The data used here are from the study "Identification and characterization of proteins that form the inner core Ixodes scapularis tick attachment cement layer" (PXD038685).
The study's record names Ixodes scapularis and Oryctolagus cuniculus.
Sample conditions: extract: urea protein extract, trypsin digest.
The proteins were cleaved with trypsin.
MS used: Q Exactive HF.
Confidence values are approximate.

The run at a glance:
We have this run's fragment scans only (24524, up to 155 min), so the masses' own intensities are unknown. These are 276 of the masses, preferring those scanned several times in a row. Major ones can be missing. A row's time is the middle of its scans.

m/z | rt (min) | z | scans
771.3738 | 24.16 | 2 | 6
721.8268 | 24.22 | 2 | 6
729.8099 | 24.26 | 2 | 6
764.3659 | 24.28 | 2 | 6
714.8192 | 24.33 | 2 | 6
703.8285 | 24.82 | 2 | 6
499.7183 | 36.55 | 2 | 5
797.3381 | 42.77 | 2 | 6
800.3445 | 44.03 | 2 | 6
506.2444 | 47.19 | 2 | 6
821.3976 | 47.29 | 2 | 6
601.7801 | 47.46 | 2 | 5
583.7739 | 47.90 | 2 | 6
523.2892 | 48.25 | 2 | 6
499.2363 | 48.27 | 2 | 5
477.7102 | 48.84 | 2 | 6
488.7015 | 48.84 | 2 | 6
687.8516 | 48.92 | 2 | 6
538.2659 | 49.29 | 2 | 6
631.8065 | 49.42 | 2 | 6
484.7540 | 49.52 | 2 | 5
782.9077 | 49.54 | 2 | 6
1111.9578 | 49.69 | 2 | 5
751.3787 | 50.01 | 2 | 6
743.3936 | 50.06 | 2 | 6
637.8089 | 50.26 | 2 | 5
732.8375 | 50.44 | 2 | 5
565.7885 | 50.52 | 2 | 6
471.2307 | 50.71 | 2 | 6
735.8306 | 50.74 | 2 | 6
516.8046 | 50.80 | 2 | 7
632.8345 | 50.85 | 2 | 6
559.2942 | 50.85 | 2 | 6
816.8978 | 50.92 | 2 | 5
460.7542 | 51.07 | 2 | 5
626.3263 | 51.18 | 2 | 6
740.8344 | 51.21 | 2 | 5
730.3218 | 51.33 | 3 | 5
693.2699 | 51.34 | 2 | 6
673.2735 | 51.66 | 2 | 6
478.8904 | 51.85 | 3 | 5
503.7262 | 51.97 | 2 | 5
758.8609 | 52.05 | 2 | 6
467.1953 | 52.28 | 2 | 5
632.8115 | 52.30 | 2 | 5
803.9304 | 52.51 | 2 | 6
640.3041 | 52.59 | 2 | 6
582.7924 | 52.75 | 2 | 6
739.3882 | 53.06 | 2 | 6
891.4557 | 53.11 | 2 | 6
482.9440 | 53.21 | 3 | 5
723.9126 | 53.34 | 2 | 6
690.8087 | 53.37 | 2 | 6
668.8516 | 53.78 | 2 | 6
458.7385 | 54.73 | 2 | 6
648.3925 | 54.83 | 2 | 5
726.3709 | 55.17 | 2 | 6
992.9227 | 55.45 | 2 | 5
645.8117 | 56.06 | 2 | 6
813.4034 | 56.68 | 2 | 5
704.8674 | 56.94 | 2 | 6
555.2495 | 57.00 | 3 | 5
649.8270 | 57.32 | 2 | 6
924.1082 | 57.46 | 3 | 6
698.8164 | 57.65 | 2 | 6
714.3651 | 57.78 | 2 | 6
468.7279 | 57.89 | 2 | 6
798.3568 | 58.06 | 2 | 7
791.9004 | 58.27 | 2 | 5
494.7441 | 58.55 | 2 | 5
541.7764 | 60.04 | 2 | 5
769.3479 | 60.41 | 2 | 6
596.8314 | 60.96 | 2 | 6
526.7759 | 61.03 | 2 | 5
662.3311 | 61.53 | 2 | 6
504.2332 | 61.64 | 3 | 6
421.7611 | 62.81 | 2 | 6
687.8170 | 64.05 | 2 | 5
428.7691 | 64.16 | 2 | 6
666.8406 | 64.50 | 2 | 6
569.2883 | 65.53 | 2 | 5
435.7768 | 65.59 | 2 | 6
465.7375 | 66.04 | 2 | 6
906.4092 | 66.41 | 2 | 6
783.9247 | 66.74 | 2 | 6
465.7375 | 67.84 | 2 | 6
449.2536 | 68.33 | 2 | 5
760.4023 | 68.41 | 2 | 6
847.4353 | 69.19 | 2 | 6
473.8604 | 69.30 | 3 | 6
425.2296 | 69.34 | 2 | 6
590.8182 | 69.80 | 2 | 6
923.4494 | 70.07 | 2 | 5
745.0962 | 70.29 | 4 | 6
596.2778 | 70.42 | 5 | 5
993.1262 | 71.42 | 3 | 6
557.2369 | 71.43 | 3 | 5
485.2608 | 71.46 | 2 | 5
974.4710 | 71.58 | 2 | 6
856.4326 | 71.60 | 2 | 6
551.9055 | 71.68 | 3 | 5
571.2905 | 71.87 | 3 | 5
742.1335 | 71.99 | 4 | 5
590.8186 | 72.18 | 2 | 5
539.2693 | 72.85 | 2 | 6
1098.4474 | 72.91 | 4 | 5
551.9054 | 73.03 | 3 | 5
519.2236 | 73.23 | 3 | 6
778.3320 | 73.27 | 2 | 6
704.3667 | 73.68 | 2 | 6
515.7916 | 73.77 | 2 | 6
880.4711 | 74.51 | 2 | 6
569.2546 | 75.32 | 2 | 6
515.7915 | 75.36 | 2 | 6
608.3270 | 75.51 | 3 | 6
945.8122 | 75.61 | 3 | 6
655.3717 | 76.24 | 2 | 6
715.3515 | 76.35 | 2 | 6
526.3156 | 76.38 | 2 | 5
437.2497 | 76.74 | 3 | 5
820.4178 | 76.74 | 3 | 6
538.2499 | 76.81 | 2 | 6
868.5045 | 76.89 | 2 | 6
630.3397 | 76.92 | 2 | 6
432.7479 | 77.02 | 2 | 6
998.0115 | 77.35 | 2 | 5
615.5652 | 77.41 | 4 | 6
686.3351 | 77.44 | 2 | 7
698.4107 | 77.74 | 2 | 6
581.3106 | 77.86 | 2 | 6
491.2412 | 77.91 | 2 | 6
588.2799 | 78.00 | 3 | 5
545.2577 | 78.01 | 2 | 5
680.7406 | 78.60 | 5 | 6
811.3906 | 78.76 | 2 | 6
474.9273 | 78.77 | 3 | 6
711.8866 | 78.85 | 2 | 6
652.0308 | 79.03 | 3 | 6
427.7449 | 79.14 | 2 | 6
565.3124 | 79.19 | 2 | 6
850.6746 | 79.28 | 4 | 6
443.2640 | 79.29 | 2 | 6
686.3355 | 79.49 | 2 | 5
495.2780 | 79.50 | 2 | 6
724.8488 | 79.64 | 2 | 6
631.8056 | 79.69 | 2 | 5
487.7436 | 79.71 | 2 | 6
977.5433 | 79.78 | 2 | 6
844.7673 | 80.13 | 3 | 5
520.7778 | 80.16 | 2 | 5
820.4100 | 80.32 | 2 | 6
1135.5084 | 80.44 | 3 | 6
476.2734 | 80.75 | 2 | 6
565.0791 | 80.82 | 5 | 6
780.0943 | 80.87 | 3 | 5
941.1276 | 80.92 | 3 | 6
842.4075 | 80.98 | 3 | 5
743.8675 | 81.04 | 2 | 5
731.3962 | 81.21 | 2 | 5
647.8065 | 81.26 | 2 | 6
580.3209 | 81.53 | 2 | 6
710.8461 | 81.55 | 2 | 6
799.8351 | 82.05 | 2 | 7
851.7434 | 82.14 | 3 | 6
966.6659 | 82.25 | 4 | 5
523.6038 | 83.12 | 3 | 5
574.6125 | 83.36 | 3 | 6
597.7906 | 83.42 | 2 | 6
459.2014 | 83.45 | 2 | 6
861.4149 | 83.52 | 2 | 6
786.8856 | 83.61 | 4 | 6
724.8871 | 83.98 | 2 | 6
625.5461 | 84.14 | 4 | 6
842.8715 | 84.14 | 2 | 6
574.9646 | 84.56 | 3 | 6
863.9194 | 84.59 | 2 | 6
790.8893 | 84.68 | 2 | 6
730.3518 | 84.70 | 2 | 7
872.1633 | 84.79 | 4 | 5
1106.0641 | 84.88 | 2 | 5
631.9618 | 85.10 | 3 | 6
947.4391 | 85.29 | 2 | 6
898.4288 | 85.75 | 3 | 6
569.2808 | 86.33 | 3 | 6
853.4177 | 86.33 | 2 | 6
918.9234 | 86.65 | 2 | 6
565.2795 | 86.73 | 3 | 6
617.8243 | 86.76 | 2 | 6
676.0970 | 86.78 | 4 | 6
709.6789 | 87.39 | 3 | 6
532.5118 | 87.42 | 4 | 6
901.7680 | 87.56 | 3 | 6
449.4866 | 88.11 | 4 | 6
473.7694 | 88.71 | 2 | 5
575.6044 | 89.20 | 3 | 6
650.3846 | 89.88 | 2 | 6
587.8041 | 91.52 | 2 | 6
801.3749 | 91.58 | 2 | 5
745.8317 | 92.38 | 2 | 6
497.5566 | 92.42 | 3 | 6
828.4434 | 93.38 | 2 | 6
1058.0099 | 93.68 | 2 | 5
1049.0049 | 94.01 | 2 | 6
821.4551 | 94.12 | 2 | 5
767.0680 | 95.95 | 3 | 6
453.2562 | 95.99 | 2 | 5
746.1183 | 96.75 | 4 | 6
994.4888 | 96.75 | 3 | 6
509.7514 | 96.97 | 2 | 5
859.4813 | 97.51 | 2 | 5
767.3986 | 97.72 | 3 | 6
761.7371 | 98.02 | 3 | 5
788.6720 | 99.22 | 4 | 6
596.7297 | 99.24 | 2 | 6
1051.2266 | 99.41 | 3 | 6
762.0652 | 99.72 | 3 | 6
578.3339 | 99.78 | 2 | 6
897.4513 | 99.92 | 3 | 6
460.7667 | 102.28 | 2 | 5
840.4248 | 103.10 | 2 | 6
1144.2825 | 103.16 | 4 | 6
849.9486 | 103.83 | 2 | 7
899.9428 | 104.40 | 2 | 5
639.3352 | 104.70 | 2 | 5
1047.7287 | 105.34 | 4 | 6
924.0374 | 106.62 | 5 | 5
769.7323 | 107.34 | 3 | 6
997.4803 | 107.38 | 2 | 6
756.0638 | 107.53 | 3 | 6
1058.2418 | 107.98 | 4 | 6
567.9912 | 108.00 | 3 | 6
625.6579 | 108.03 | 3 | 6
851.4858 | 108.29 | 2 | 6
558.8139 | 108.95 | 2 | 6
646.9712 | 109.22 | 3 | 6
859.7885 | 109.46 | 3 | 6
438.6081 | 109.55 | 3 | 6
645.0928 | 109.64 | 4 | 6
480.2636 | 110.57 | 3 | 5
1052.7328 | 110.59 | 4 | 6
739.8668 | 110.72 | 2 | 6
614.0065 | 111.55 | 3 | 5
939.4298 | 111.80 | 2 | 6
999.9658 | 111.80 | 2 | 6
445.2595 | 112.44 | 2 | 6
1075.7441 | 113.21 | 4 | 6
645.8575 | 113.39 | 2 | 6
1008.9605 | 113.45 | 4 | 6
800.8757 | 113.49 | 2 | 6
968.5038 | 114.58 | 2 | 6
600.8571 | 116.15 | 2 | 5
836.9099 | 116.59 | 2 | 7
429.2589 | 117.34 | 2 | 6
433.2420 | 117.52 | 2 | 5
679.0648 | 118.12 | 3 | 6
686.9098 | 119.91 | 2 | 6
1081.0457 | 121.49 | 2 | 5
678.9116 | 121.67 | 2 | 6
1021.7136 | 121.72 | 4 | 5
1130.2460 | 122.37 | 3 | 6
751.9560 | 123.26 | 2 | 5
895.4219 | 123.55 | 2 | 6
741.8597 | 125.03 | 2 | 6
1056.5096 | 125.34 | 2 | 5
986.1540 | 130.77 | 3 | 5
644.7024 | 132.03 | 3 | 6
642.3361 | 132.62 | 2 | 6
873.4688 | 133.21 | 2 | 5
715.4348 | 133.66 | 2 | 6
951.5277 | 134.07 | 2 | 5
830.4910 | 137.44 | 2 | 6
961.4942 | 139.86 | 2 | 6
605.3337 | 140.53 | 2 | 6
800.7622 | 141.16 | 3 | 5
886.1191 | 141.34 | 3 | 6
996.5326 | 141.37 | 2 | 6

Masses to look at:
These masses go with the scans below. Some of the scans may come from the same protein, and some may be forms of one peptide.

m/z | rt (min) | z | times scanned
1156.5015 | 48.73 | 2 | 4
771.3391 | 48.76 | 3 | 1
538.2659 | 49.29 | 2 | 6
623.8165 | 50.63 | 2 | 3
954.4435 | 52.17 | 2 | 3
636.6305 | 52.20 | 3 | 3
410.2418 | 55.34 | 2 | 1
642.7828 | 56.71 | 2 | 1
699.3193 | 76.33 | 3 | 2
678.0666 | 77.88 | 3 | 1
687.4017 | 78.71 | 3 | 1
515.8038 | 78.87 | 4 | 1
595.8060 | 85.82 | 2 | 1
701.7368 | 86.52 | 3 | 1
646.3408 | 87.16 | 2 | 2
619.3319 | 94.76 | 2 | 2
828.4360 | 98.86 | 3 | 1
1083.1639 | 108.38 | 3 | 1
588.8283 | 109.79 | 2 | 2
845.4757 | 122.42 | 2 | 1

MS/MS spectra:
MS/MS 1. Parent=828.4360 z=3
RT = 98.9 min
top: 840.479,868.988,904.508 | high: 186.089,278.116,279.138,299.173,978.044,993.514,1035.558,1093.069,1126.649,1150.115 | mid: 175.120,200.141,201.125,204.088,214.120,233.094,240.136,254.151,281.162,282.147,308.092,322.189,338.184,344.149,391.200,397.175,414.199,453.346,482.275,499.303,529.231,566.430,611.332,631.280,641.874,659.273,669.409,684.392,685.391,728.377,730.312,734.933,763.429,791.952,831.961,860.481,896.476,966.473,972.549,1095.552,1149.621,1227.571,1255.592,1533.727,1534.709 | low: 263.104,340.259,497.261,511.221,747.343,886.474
Proposed sequence: NALDDFAGPGGVSRPGGFVGLPLNR
P(correct): 0.99
Peaks accounted for:
868.988,y18++
904.508,y19++
840.479,y17++
1093.069,y22++
978.044,y20++
1035.558,y21++
299.173,b3
186.089,b2
1126.649,y11
1150.115,y23++ iso1
175.120,y1
685.391,y13++
499.303,y4
1149.621,y23++
482.275,y4-NH3
344.149,internal LDD
282.147,b3-NH3
669.409,y6
281.162,b3-H2O
214.120,internal GGV
641.874,y12++
730.312,b7-NH3
414.199,b4
860.481,y18-NH3++
791.952,y16++
397.175,b4-NH3
529.231,b5
763.429,y15++
831.961,y17-NH3++
734.933,y14++
659.273,b6-NH3
511.221,b5-H2O
747.343,b7
263.104,internal DF

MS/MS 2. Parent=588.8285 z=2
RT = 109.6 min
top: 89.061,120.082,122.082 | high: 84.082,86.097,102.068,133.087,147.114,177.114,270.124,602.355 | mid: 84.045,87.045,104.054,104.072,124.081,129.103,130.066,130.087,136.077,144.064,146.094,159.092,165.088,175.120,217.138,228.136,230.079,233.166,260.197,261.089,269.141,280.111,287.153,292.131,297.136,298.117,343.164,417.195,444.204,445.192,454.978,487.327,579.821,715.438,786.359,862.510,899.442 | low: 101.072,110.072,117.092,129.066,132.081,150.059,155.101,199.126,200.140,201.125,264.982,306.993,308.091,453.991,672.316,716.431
Proposed sequence: QWFIDNIIK
P(correct): 0.99
Peaks accounted for:
120.082,immonium F
86.097,immonium L/I
602.355,y5
147.114,y1
84.082,immonium K-NH3
130.087,y1-NH3
129.103,y1-H2O
297.136,b2-H2O
260.197,y2
287.153,a2
862.510,y7
786.359,b6-H2O
487.327,y4
899.442,b7-H2O
715.438,y6
84.045,immonium Q-NH3
159.092,immonium W
343.164,internal IDN
579.821,parent-H2O++
444.204,b3-H2O
445.192,b3-NH3
298.117,b2-NH3
101.072,a1
672.316,b5-H2O

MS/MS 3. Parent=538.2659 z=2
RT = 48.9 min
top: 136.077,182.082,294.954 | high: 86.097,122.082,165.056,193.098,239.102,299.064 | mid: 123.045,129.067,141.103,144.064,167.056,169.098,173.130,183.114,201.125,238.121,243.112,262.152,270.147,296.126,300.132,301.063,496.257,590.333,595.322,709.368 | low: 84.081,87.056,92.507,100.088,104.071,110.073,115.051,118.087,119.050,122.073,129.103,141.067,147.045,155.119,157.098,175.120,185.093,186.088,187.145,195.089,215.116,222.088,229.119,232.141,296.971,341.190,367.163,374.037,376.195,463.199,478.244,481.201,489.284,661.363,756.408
Proposed sequence: THGTVVGGAGGY
P(correct): 0.99
Peaks accounted for:
182.082,y1
136.077,immonium Y
239.102,y2
296.126,y3
709.368,b8
243.112,internal GGAG
595.322,b6
496.257,b5
367.163,y4
186.088,internal GGA
110.073,immonium H
481.201,y6
478.244,b5-H2O

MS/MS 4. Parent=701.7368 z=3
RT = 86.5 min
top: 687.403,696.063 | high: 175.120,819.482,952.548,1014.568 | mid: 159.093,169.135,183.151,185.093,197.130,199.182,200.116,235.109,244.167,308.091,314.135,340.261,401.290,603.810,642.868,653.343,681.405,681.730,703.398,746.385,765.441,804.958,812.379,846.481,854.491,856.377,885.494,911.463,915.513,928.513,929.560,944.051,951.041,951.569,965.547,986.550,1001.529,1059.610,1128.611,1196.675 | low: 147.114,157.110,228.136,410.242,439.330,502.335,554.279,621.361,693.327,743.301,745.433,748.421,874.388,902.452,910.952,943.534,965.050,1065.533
Proposed sequence: [Carbamyl]-RPVVNVGYVTRPVVSYVR
P(correct): 0.85
Also possible: other - 0.15
Peaks accounted for:
696.063,parent-NH3+++
952.548,y17++
819.482,y7
175.120,y1
200.116,b1
1128.611,b10
854.491,y15++
804.958,y14++
915.513,b16++
965.547,b17++ iso1
1059.610,y9-NH3
928.513,b8
765.441,b7
944.051,y17-NH3++
642.868,b11++
748.421,b7-NH3
943.534,y17-H2O++
410.242,y7++
157.110,y1-H2O
965.050,b17++

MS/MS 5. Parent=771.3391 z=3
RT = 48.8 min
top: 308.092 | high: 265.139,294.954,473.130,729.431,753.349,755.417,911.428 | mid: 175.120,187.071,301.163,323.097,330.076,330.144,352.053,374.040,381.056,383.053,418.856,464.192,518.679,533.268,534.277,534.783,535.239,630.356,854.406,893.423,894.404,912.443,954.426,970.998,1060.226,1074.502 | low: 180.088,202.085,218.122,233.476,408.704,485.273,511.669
Proposed sequence: NSQGFSSSSNNQYGTGYNQGSK
P(correct): 0.90
Peaks accounted for:
911.428,y9
753.349,y7
1074.502,y10
893.423,y9-H2O
954.426,y18-H2O++
330.144,b3
894.404,y9-NH3
533.268,y5
854.406,y8
202.085,b2

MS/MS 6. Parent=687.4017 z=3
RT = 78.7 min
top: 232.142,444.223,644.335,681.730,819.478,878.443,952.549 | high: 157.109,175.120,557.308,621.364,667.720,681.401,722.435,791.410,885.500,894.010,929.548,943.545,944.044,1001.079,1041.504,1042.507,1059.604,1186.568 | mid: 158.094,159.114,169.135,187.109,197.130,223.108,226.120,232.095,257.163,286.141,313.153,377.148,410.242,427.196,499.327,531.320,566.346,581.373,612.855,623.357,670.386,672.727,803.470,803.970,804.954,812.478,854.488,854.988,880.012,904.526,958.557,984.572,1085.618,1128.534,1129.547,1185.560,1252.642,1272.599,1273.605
Compared with scan 4, this peptide measures about 43.01 Da lighter. Shared peaks include that scan's y1, y7, y7++, y14++, y15++ and y17++. Moved by the same mass, divided by the ion's charge: that scan's b7 to 722.435, b8 to 885.500, b10 to 1085.618, b11++ to 621.364, b16++ to 894.010.
Proposed sequence: RPVVNVGYVTRPVVSYVR
P(correct): 0.99
Peaks accounted for:
681.730,parent-NH3+++
952.549,y17++
819.478,y7
175.120,y1
681.401,parent-H2O+++
944.044,y17-NH3++
157.109,y1-H2O
621.364,b11++
885.500,b8
943.545,b17++
894.010,b16++
722.435,b7
1059.604,y9-NH3
812.478,b15++
854.988,y15++ iso1
984.572,b9
623.357,y5
803.970,b15-NH3++
854.488,y15++
197.130,internal PV
257.163,y2-NH3
804.954,y14++
158.094,y1-NH3
803.470,b15-H2O++
169.135,internal PV-CO
566.346,b5
958.557,y8-NH3
612.855,b11-NH3++
410.242,y7++
1085.618,b10
Probable co-eluting peptide: VSGSYSFSLPDGR [z=2] - b2 187.109, y2 232.142, y4 444.223, y5 557.308, y7 791.410, y8 878.443, y9 1041.504, y10 1128.534, y11 1185.560, y12 1272.599

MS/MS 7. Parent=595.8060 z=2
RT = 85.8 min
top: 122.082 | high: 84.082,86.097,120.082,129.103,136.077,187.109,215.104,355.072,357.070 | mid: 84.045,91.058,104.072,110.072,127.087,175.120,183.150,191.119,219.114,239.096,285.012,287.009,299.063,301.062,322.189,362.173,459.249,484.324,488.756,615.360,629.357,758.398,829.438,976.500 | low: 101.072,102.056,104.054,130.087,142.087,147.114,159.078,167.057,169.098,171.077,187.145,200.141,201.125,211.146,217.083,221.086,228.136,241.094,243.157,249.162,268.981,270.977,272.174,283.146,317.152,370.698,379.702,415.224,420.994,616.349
Proposed sequence: DVFAEGLHFR
P(correct): 0.99
Peaks accounted for:
120.082,immonium F
187.109,a2
86.097,immonium L/I
215.104,b2
629.357,y5
758.398,y6
829.438,y7
175.120,y1
459.249,y3
110.072,immonium H
362.173,b3
322.189,y2
84.045,immonium E-H2O
976.500,y8
488.756,y8++
370.698,y6-H2O++
102.056,immonium E
415.224,y7++
379.702,y6++

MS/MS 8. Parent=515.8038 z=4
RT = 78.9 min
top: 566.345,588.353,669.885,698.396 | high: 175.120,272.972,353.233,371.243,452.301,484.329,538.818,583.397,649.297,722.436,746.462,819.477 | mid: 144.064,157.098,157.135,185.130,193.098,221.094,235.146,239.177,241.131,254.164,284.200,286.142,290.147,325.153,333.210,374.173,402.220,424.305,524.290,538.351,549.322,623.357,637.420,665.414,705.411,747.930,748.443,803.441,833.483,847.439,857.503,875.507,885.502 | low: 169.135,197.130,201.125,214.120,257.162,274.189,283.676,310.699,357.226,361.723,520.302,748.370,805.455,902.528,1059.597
The same neutral mass as scan 6, at another charge and at about the same time. Shared peaks include that scan's b5, b7, b8, y1, y5 and y7.
Proposed sequence: RPVVNVGYVTRPVVSYVR
P(correct): 0.99
Peaks accounted for:
566.345,b5
698.396,y12++
588.353,y10++
669.885,b12++
538.818,y9++
819.477,y7
722.436,b7
175.120,y1
452.301,b4
353.233,b3
637.420,a6
157.098,internal VG
705.411,b7-NH3
524.290,y4
538.351,a5
193.098,internal GY-CO
885.502,b8
665.414,b6
747.930,y13++
424.305,a4
333.210,b6++
623.357,y5
857.503,a8
221.094,internal GY
549.322,b5-NH3
254.164,b2
283.676,b5++
197.130,internal PV
1059.597,y9-NH3
169.135,internal PV-CO
361.723,b7++
274.189,y2
257.162,y2-NH3
357.226,internal VTR
201.125,internal VT
214.120,internal VN

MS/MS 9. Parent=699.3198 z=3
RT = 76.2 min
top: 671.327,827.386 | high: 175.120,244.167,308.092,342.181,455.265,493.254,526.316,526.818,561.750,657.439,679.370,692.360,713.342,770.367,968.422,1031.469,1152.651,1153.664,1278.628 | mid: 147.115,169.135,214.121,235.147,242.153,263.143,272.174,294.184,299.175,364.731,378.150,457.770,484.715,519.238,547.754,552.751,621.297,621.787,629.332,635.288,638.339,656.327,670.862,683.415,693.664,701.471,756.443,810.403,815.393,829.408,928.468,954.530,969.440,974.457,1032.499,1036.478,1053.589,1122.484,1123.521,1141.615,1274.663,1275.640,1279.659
Proposed sequence: GGFGFHHGGGGPGFGGGYGGGFR
P(correct): 0.90
Peaks accounted for:
827.386,y9
770.367,y8
493.254,y5
968.422,b11
175.120,y1
561.750,b13++
713.342,y7
1031.469,y11
621.787,y14++
974.457,y10
1122.484,b13
484.715,b11++
656.327,y6
635.288,b14++
552.751,b13-H2O++

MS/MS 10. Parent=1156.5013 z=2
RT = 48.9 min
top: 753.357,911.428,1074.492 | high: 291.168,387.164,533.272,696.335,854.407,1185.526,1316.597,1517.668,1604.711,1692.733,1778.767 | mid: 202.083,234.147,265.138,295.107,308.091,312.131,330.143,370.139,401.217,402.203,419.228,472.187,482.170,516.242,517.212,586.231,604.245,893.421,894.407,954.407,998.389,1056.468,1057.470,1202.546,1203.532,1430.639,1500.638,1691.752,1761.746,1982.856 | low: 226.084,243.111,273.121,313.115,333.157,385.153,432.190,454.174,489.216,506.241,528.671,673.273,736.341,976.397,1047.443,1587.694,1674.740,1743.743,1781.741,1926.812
The same neutral mass as scan 5, in a different charge state and at about the same time. Recurring here: that scan's b2, b3, y5, y7, y8, y9 and y10.
Proposed sequence: NSQGFSSSSNNQYGTGYNQGSK
P(correct): 0.99
Peaks accounted for:
911.428,y9
1074.492,y10
753.357,y7
533.272,y5
291.168,y3
854.407,y8
1778.767,y17
1604.711,y15
1517.668,y14
1185.526,y11-NH3
1316.597,y12
387.164,b4
696.335,y6
402.203,y4-NH3
516.242,y5-NH3
894.407,y9-NH3
893.421,y9-H2O
419.228,y4
1202.546,y11
604.245,b6-NH3
1057.470,y10-NH3
517.212,b5-NH3
1430.639,y13
330.143,b3
1761.746,y17-NH3
370.139,b4-NH3
1982.856,y19
234.147,y2
401.217,y4-H2O
202.083,b2
312.131,b3-H2O
1500.638,y14-NH3
1047.443,y20-NH3++
273.121,internal SQG
243.111,internal NQ
313.115,b3-NH3
333.157,internal QGF

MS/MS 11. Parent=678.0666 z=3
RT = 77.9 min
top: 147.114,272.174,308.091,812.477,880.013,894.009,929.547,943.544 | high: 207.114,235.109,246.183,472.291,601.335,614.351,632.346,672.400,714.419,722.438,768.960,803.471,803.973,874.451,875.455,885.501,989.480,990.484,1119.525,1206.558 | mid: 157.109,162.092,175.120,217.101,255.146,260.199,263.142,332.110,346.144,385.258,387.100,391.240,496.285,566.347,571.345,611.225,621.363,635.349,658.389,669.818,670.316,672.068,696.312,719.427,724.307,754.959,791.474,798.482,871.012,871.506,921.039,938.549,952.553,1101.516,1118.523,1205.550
Proposed sequence: RPVVNVGYVTRPVVSYVK
P(correct): 0.99
Peaks accounted for:
894.009,b16++
812.477,b15++
943.544,b17++
147.114,y1
803.973,b15-H2O++ iso1
803.471,b15-H2O++
246.183,y2
885.501,b8
768.960,b14++
672.400,parent-H2O+++ iso1
722.438,b7
791.474,y7
621.363,b11++
938.549,y17++
672.068,parent-H2O+++
566.347,b5
719.427,b13++
391.240,y3-H2O
496.285,y4

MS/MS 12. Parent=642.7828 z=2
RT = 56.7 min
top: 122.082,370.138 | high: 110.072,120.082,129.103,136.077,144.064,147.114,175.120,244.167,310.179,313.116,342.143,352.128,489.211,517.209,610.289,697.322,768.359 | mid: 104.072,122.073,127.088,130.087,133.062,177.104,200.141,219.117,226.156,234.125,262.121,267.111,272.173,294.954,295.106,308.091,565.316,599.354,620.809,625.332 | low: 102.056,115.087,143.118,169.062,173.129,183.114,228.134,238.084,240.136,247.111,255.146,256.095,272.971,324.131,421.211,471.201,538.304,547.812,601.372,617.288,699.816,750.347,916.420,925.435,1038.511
Proposed sequence: [Gln->pyro-Glu]-QGSGGFASGNEYK
P(correct): 0.99
Peaks accounted for:
370.138,b5
697.322,y6
120.082,immonium F
129.103,y1-H2O
313.116,b4
147.114,y1
768.359,y7
489.211,a6
136.077,immonium Y
342.143,a5
610.289,y5
310.179,y2
517.209,b6
352.128,b5-H2O
130.087,y1-NH3
219.117,internal FA
295.106,b4-H2O
262.121,internal GGF
238.084,b3-H2O
750.347,y7-H2O
169.062,b2
421.211,y3-H2O
256.095,b3
102.056,immonium E

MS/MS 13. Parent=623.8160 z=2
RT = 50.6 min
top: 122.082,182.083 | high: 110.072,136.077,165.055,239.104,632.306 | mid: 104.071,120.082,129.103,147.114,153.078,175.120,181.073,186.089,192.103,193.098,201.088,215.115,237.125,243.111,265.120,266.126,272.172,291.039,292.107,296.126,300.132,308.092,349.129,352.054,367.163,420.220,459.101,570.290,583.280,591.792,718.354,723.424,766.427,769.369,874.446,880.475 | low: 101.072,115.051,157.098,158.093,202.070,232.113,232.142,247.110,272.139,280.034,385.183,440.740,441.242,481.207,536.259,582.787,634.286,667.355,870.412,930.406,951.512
Proposed sequence: K[Carbamyl]THGTVVGGAGGY
P(correct): 0.15
Also possible: [Carbamyl]-KTHGTVVGGAGGY - 0.10; other - 0.75
Peaks accounted for (top candidate):
182.083,y1
136.077,immonium Y
239.104,y2
110.072,immonium H
296.126,y3
243.111,internal GGAG
880.475,b9
186.089,internal GGA
766.427,b7
367.163,y4
481.207,y6
441.242,b9++ iso1
440.740,b9++
951.512,b10
667.355,b6

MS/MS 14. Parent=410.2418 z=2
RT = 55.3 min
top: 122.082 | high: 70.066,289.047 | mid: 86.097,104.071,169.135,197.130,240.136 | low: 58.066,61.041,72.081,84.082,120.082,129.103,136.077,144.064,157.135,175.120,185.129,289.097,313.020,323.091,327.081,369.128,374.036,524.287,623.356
Proposed sequence: PVVSYVR
P(correct): 0.45
Also possible: other - 0.55
Peaks accounted for:
70.066,immonium P
169.135,a2
197.130,b2
72.081,immonium V
623.356,y5
175.120,y1
524.287,y4
136.077,immonium Y

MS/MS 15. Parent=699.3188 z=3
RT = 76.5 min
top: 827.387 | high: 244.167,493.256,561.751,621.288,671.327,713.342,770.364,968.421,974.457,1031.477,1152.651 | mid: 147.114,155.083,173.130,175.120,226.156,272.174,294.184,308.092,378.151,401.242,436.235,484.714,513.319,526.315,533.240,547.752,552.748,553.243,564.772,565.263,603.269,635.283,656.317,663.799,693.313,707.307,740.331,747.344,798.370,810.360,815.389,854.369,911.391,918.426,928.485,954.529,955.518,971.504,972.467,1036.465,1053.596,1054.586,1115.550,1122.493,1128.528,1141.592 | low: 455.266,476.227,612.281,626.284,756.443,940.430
Same precursor as scan 9 and at about the same time. Shared peaks include that scan's y1, y5, y6, y7, y8, y9, y10 and y11.
Proposed sequence: GGFGFHHGGGGPGFGGGYGGGFR
P(correct): 0.99
Peaks accounted for:
827.387,y9
770.364,y8
493.256,y5
561.751,b13++
968.421,b11
713.342,y7
1031.477,y11
974.457,y10
1122.493,b13
656.317,y6
635.283,b14++
484.714,b11++
175.120,y1
564.772,y12++
533.240,b12++
155.083,internal GP
552.748,b13-H2O++
436.235,y4
740.331,b7
663.799,b15++
911.391,b10
854.369,b9
1128.528,y12
810.360,y9-NH3
603.269,b6
693.313,parent-H2O+++
747.344,y17++
476.227,y5-NH3
612.281,y20+++
626.284,b14-H2O++
940.430,a11

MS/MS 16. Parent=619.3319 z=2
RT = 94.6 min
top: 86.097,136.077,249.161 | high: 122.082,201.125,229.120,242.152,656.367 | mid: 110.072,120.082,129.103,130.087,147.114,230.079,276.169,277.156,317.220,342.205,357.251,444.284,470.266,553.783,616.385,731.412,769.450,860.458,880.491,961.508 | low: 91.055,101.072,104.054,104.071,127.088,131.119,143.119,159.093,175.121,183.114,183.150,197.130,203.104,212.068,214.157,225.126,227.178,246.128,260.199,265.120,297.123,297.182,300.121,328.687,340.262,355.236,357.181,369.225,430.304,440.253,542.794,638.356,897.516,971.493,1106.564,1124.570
Proposed sequence: IYTEDWIGLK
P(correct): 0.99
Peaks accounted for:
86.097,immonium L/I
136.077,immonium Y
249.161,a2
277.156,b2
961.508,y8
147.114,y1
129.103,y1-H2O
317.220,y3
731.412,y6
130.087,y1-NH3
860.458,y7
616.385,y5
553.783,y9-H2O++
430.304,y4
1106.564,y9-H2O
265.120,internal YT
260.199,y2
159.093,immonium W
1124.570,y9
Probable co-eluting peptide: DLIQLPDSPLK [z=2] - b2 229.120, b3 342.205, y3 357.251, y4 444.284, b4 470.266, y6 656.367, y7 769.450

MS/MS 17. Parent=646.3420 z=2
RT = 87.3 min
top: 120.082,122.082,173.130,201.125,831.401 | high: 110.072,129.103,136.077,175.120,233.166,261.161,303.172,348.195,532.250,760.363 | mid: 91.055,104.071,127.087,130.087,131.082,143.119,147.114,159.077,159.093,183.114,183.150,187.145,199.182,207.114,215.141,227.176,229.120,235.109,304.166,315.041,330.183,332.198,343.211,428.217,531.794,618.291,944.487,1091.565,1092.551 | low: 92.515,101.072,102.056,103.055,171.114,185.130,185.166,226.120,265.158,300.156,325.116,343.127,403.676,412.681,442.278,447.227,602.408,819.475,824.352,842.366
Proposed sequence: SIFLADINNER
P(correct): 0.99
Peaks accounted for:
120.082,immonium F
173.130,a2
201.125,b2
831.401,y7
233.166,internal IF-CO
348.195,b3
760.363,y6
261.161,internal IF
175.120,y1
532.250,y4
944.487,y8
229.120,internal DI
304.166,y2
183.114,b2-H2O
330.183,b3-H2O
332.198,internal FLA
1091.565,y9
102.056,immonium E
300.156,internal LAD
185.130,internal LA
447.227,internal FLAD

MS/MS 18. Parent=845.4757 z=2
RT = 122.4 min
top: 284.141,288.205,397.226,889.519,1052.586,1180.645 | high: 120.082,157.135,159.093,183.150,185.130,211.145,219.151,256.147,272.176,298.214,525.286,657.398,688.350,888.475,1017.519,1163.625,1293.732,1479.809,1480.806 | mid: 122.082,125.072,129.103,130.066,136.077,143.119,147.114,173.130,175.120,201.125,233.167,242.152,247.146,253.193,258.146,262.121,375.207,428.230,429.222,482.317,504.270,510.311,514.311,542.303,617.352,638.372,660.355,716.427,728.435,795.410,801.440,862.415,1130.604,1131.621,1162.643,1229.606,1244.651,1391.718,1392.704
Proposed sequence: IPWIQYPIIYDIR
P(correct): 0.99
Peaks accounted for:
889.519,y7
288.205,y2
284.141,internal PW
397.226,b3
1052.586,y8
1180.645,y9
159.093,immonium W
1293.732,y10
211.145,b2
525.286,internal PWIQ
256.147,internal PW-CO
1163.625,y9-NH3
1480.806,y11 iso1
183.150,a2
1479.809,y11
688.350,internal PWIQY
175.120,y1
510.311,b4
638.372,b5
136.077,immonium Y
482.317,a4
242.152,internal IQ
801.440,b6
1162.643,y9-H2O
428.230,internal WIQ

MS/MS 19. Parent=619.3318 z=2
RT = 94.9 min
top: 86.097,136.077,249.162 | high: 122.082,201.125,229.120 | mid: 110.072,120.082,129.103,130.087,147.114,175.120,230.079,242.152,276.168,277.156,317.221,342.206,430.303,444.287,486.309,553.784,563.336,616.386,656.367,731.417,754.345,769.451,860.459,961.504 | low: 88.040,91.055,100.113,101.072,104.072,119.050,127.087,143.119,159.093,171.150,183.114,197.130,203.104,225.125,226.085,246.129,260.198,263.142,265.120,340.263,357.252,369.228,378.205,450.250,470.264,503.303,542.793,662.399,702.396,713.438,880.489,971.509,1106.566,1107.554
The same precursor as scan 16 and at about the same time. Shared peaks include that scan's y1, y2, y3, y4, y5, y6, y7 and y8.
Proposed sequence: IYTEDWIGLK
P(correct): 0.99
Peaks accounted for:
86.097,immonium L/I
136.077,immonium Y
249.162,a2
129.103,y1-H2O
961.504,y8
277.156,b2
317.221,y3
147.114,y1
731.417,y6
130.087,y1-NH3
553.784,y9-H2O++
430.303,y4
616.386,y5
860.459,y7
265.120,internal YT
1106.566,y9-H2O
88.040,immonium D
159.093,immonium W
378.205,b3
1107.554,y9-NH3
260.198,y2
Probable co-eluting peptide: DLIQLPDSPLK [z=2] - b2 229.120, b3 342.206, y3 357.252, y4 444.287, b4 470.264, y6 656.367, y7 769.451

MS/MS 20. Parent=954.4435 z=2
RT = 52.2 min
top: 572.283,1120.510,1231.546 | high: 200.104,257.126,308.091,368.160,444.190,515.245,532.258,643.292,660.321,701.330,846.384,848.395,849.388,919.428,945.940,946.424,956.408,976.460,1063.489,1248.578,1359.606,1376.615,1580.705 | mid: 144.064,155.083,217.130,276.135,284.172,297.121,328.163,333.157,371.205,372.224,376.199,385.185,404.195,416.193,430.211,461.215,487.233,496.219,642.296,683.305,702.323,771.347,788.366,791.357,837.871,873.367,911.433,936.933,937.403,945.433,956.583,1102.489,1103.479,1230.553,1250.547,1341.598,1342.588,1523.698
Proposed sequence: AGAQGFQQGSGAFQ[Deamidated]GGSSHK
P(correct): 0.99
Peaks accounted for:
1120.510,y12
572.283,y6
1231.546,y13-NH3
976.460,y10
848.395,y8
1359.606,y14-NH3
701.330,y7
1063.489,y11
200.104,b3
1580.705,y16
945.940,parent-NH3++
532.258,b6
1248.578,y13
257.126,internal QQ
846.384,y17-NH3++
1376.615,y14
919.428,y9
368.160,b5-NH3
660.321,b7
643.292,b7-NH3
328.163,b4
1102.489,y12-H2O
945.433,parent-H2O++
1230.553,y13-H2O
333.157,internal QGF
1523.698,y15
404.195,internal FQQ
642.296,b7-H2O
1103.479,y12-NH3
371.205,y3
683.305,y7-H2O
461.215,internal QGFQ
788.366,b8
284.172,y2
276.135,internal FQ
771.347,b8-NH3
385.185,b5

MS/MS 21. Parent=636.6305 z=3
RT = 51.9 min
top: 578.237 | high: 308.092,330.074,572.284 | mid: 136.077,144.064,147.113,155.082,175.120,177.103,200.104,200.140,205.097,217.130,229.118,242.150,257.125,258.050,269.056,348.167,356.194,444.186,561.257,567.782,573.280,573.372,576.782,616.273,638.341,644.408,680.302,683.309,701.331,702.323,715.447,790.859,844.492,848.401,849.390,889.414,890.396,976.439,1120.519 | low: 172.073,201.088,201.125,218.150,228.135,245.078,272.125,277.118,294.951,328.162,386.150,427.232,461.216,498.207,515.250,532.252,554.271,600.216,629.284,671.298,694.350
Same neutral mass as scan 20, in a different charge state and at about the same time. Shared peaks include scan 20's b3, b4, b6, y6, y7, y8, y10 and y12.
Proposed sequence: AGAQGFQQGSGAFQ[Deamidated]GGSSHK
P(correct): 0.99
Peaks accounted for:
572.284,y6
848.401,y8
701.331,y7
200.104,b3
1120.519,y12
177.103,y3-H2O++
680.302,y14-NH3++
683.309,y7-H2O
790.859,y16++
616.273,y13-NH3++
147.113,y1
890.396,y18++
257.125,internal GAQ
976.439,y10
328.162,b4
554.271,y6-H2O
532.252,b6
515.250,y5
461.216,internal QGFQ

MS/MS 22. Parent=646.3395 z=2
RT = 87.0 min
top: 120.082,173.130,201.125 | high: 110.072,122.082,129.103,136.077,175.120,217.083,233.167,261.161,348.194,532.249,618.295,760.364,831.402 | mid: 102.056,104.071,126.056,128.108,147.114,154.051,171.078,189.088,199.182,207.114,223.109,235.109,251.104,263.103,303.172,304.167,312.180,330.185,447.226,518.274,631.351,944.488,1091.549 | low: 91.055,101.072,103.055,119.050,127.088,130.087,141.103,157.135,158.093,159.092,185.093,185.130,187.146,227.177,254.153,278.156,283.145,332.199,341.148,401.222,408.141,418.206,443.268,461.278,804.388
Same precursor as scan 17 and at about the same time. The peaks in common include that scan's b3, y1, y2, y4, y6, y7, y8 and y9.
Proposed sequence: SIFLADINNER
P(correct): 0.99
Peaks accounted for:
120.082,immonium F
173.130,a2
201.125,b2
831.402,y7
233.167,internal IF-CO
348.194,b3
760.364,y6
261.161,internal IF
532.249,y4
175.120,y1
944.488,y8
1091.549,y9
330.185,b3-H2O
102.056,immonium E
447.226,internal FLAD
304.167,y2
185.130,internal LA
418.206,y3
157.135,internal LA-CO
332.199,internal FLA
461.278,b4
158.093,y1-NH3
443.268,b4-H2O

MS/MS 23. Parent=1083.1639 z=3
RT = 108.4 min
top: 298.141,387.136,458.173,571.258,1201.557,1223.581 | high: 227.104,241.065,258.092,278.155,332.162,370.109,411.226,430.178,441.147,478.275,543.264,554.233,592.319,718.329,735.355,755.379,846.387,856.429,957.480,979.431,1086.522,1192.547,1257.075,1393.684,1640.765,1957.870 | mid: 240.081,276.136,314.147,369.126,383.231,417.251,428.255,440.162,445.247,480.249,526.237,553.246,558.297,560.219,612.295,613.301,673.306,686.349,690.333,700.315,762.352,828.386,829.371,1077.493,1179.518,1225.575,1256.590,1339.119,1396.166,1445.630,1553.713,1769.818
Proposed sequence: C[Carbamidomethyl]PEALFQPSFLGMESC[Carbamidomethyl]GIHETTYNSIMK
P(correct): 0.95
Peaks accounted for:
1201.557,y21++
387.136,b3
458.173,b4
571.258,b5
1223.581,y10
298.141,internal PEA
846.387,b7
543.264,a5
718.329,b6
1257.075,y22-NH3++
957.480,y8
258.092,b2
1086.522,y9
227.104,internal PE
1640.765,y14
278.155,y2
1957.870,y17
411.226,internal PEAL
1393.684,y12
592.319,y5
979.431,y17++
1192.547,y21-H2O++
430.178,a4
856.429,y7
478.275,y4
755.379,y6
332.162,internal PSF
1077.493,parent-NH3+++
440.162,b4-H2O
1339.119,y23++
690.333,a6
276.136,internal FQ
1553.713,y13
558.297,internal PEALF
612.295,y10++
553.246,b5-H2O
369.126,b3-H2O
700.315,b6-H2O
445.247,internal PSFL
240.081,b2-H2O

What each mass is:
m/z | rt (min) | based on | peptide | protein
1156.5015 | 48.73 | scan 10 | NSQGFSSSSNNQYGTGYNQGSK | Secreted salivary gland peptide, putative (B7Q6J9)
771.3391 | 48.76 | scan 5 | NSQGFSSSSNNQYGTGYNQGSK | Secreted salivary gland peptide, putative (B7Q6J9)
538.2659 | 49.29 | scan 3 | THGTVVGGAGGY | Glycine-rich secreted protein, putative (B7Q6J3)
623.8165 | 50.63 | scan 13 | K[Carbamyl]THGTVVGGAGGY (only a guess) | Glycine-rich secreted protein, putative (B7Q6J3), if the peptide is right
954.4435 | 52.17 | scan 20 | AGAQGFQQGSGAFQ[Deamidated]GGSSHK | Glycine-rich secreted protein, putative (B7Q6J3)
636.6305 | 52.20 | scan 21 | AGAQGFQQGSGAFQ[Deamidated]GGSSHK | Glycine-rich secreted protein, putative (B7Q6J3)
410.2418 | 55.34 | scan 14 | PVVSYVR (only a guess) | Secreted protein, putative (B7PGH5), if the peptide is right
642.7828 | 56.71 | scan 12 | [Gln->pyro-Glu]-QGSGGFASGNEYK | Secreted salivary gland peptide, putative (B7Q6J9)
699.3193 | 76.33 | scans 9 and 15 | GGFGFHHGGGGPGFGGGYGGGFR | Glycine-rich secreted protein, putative (B7Q6J3)
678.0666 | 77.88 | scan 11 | RPVVNVGYVTRPVVSYVK | Secreted protein, putative (B7PGH5)
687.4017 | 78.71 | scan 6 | RPVVNVGYVTRPVVSYVR | Secreted protein, putative (B7PGH5)
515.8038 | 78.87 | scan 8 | RPVVNVGYVTRPVVSYVR | Secreted protein, putative (B7PGH5)
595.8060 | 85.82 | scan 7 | DVFAEGLHFR | Prohibitin (A0A4D5S3B0)
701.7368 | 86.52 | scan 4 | [Carbamyl]-RPVVNVGYVTRPVVSYVR | Secreted protein, putative (B7PGH5)
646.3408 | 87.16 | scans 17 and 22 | SIFLADINNER | Palmitoyl-protein thioesterase 1 (B7P807)
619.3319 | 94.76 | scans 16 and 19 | IYTEDWIGLK | Palmitoyl-protein thioesterase 1 (B7P807)
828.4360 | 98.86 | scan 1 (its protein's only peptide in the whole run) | NALDDFAGPGGVSRPGGFVGLPLNR | Secreted protein (B7PWS0) (rests on one peptide)
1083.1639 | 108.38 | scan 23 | C[Carbamidomethyl]PEALFQPSFLGMESC[Carbamidomethyl]GIHETTYNSIMK | Putative actin (A0A4D5RY70)
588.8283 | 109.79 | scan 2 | QWFIDNIIK | Palmitoyl-protein thioesterase 1 (B7P807)
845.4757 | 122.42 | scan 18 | IPWIQYPIIYDIR | Prohibitin (A0A4D5S3B0)

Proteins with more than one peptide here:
- Scans 2, 16, 17, 19 and 22: 3 peptides of Palmitoyl-protein thioesterase 1 (8025952, B7P807). These scans cover residues 223-233, 287-296 and 319-327 of its 330 residues.
- Scans 3, 9, 15, 20 and 21: 3 peptides of Glycine-rich secreted protein, putative (IscW_ISCW021554, B7Q6J3). These scans cover residues 48-70, 219-238 and 289-300 of its 300 residues. Scan 13 may belong here too.
- Scans 4, 6, 8 and 11: 2 peptides of Secreted protein, putative (IscW_ISCW005153, B7PGH5). These scans cover residues 62-79 and 93-110 of its 179 residues. Scan 14 may belong here too.
- Scans 5, 10 and 12: 2 peptides of Secreted salivary gland peptide, putative (8036640, B7Q6J9). These scans cover residues 84-96 and 109-130 of its 161 residues.
- Scans 7 and 18: 2 peptides of Prohibitin (A0A4D5S3B0). These scans cover residues 96-118 of its 333 residues.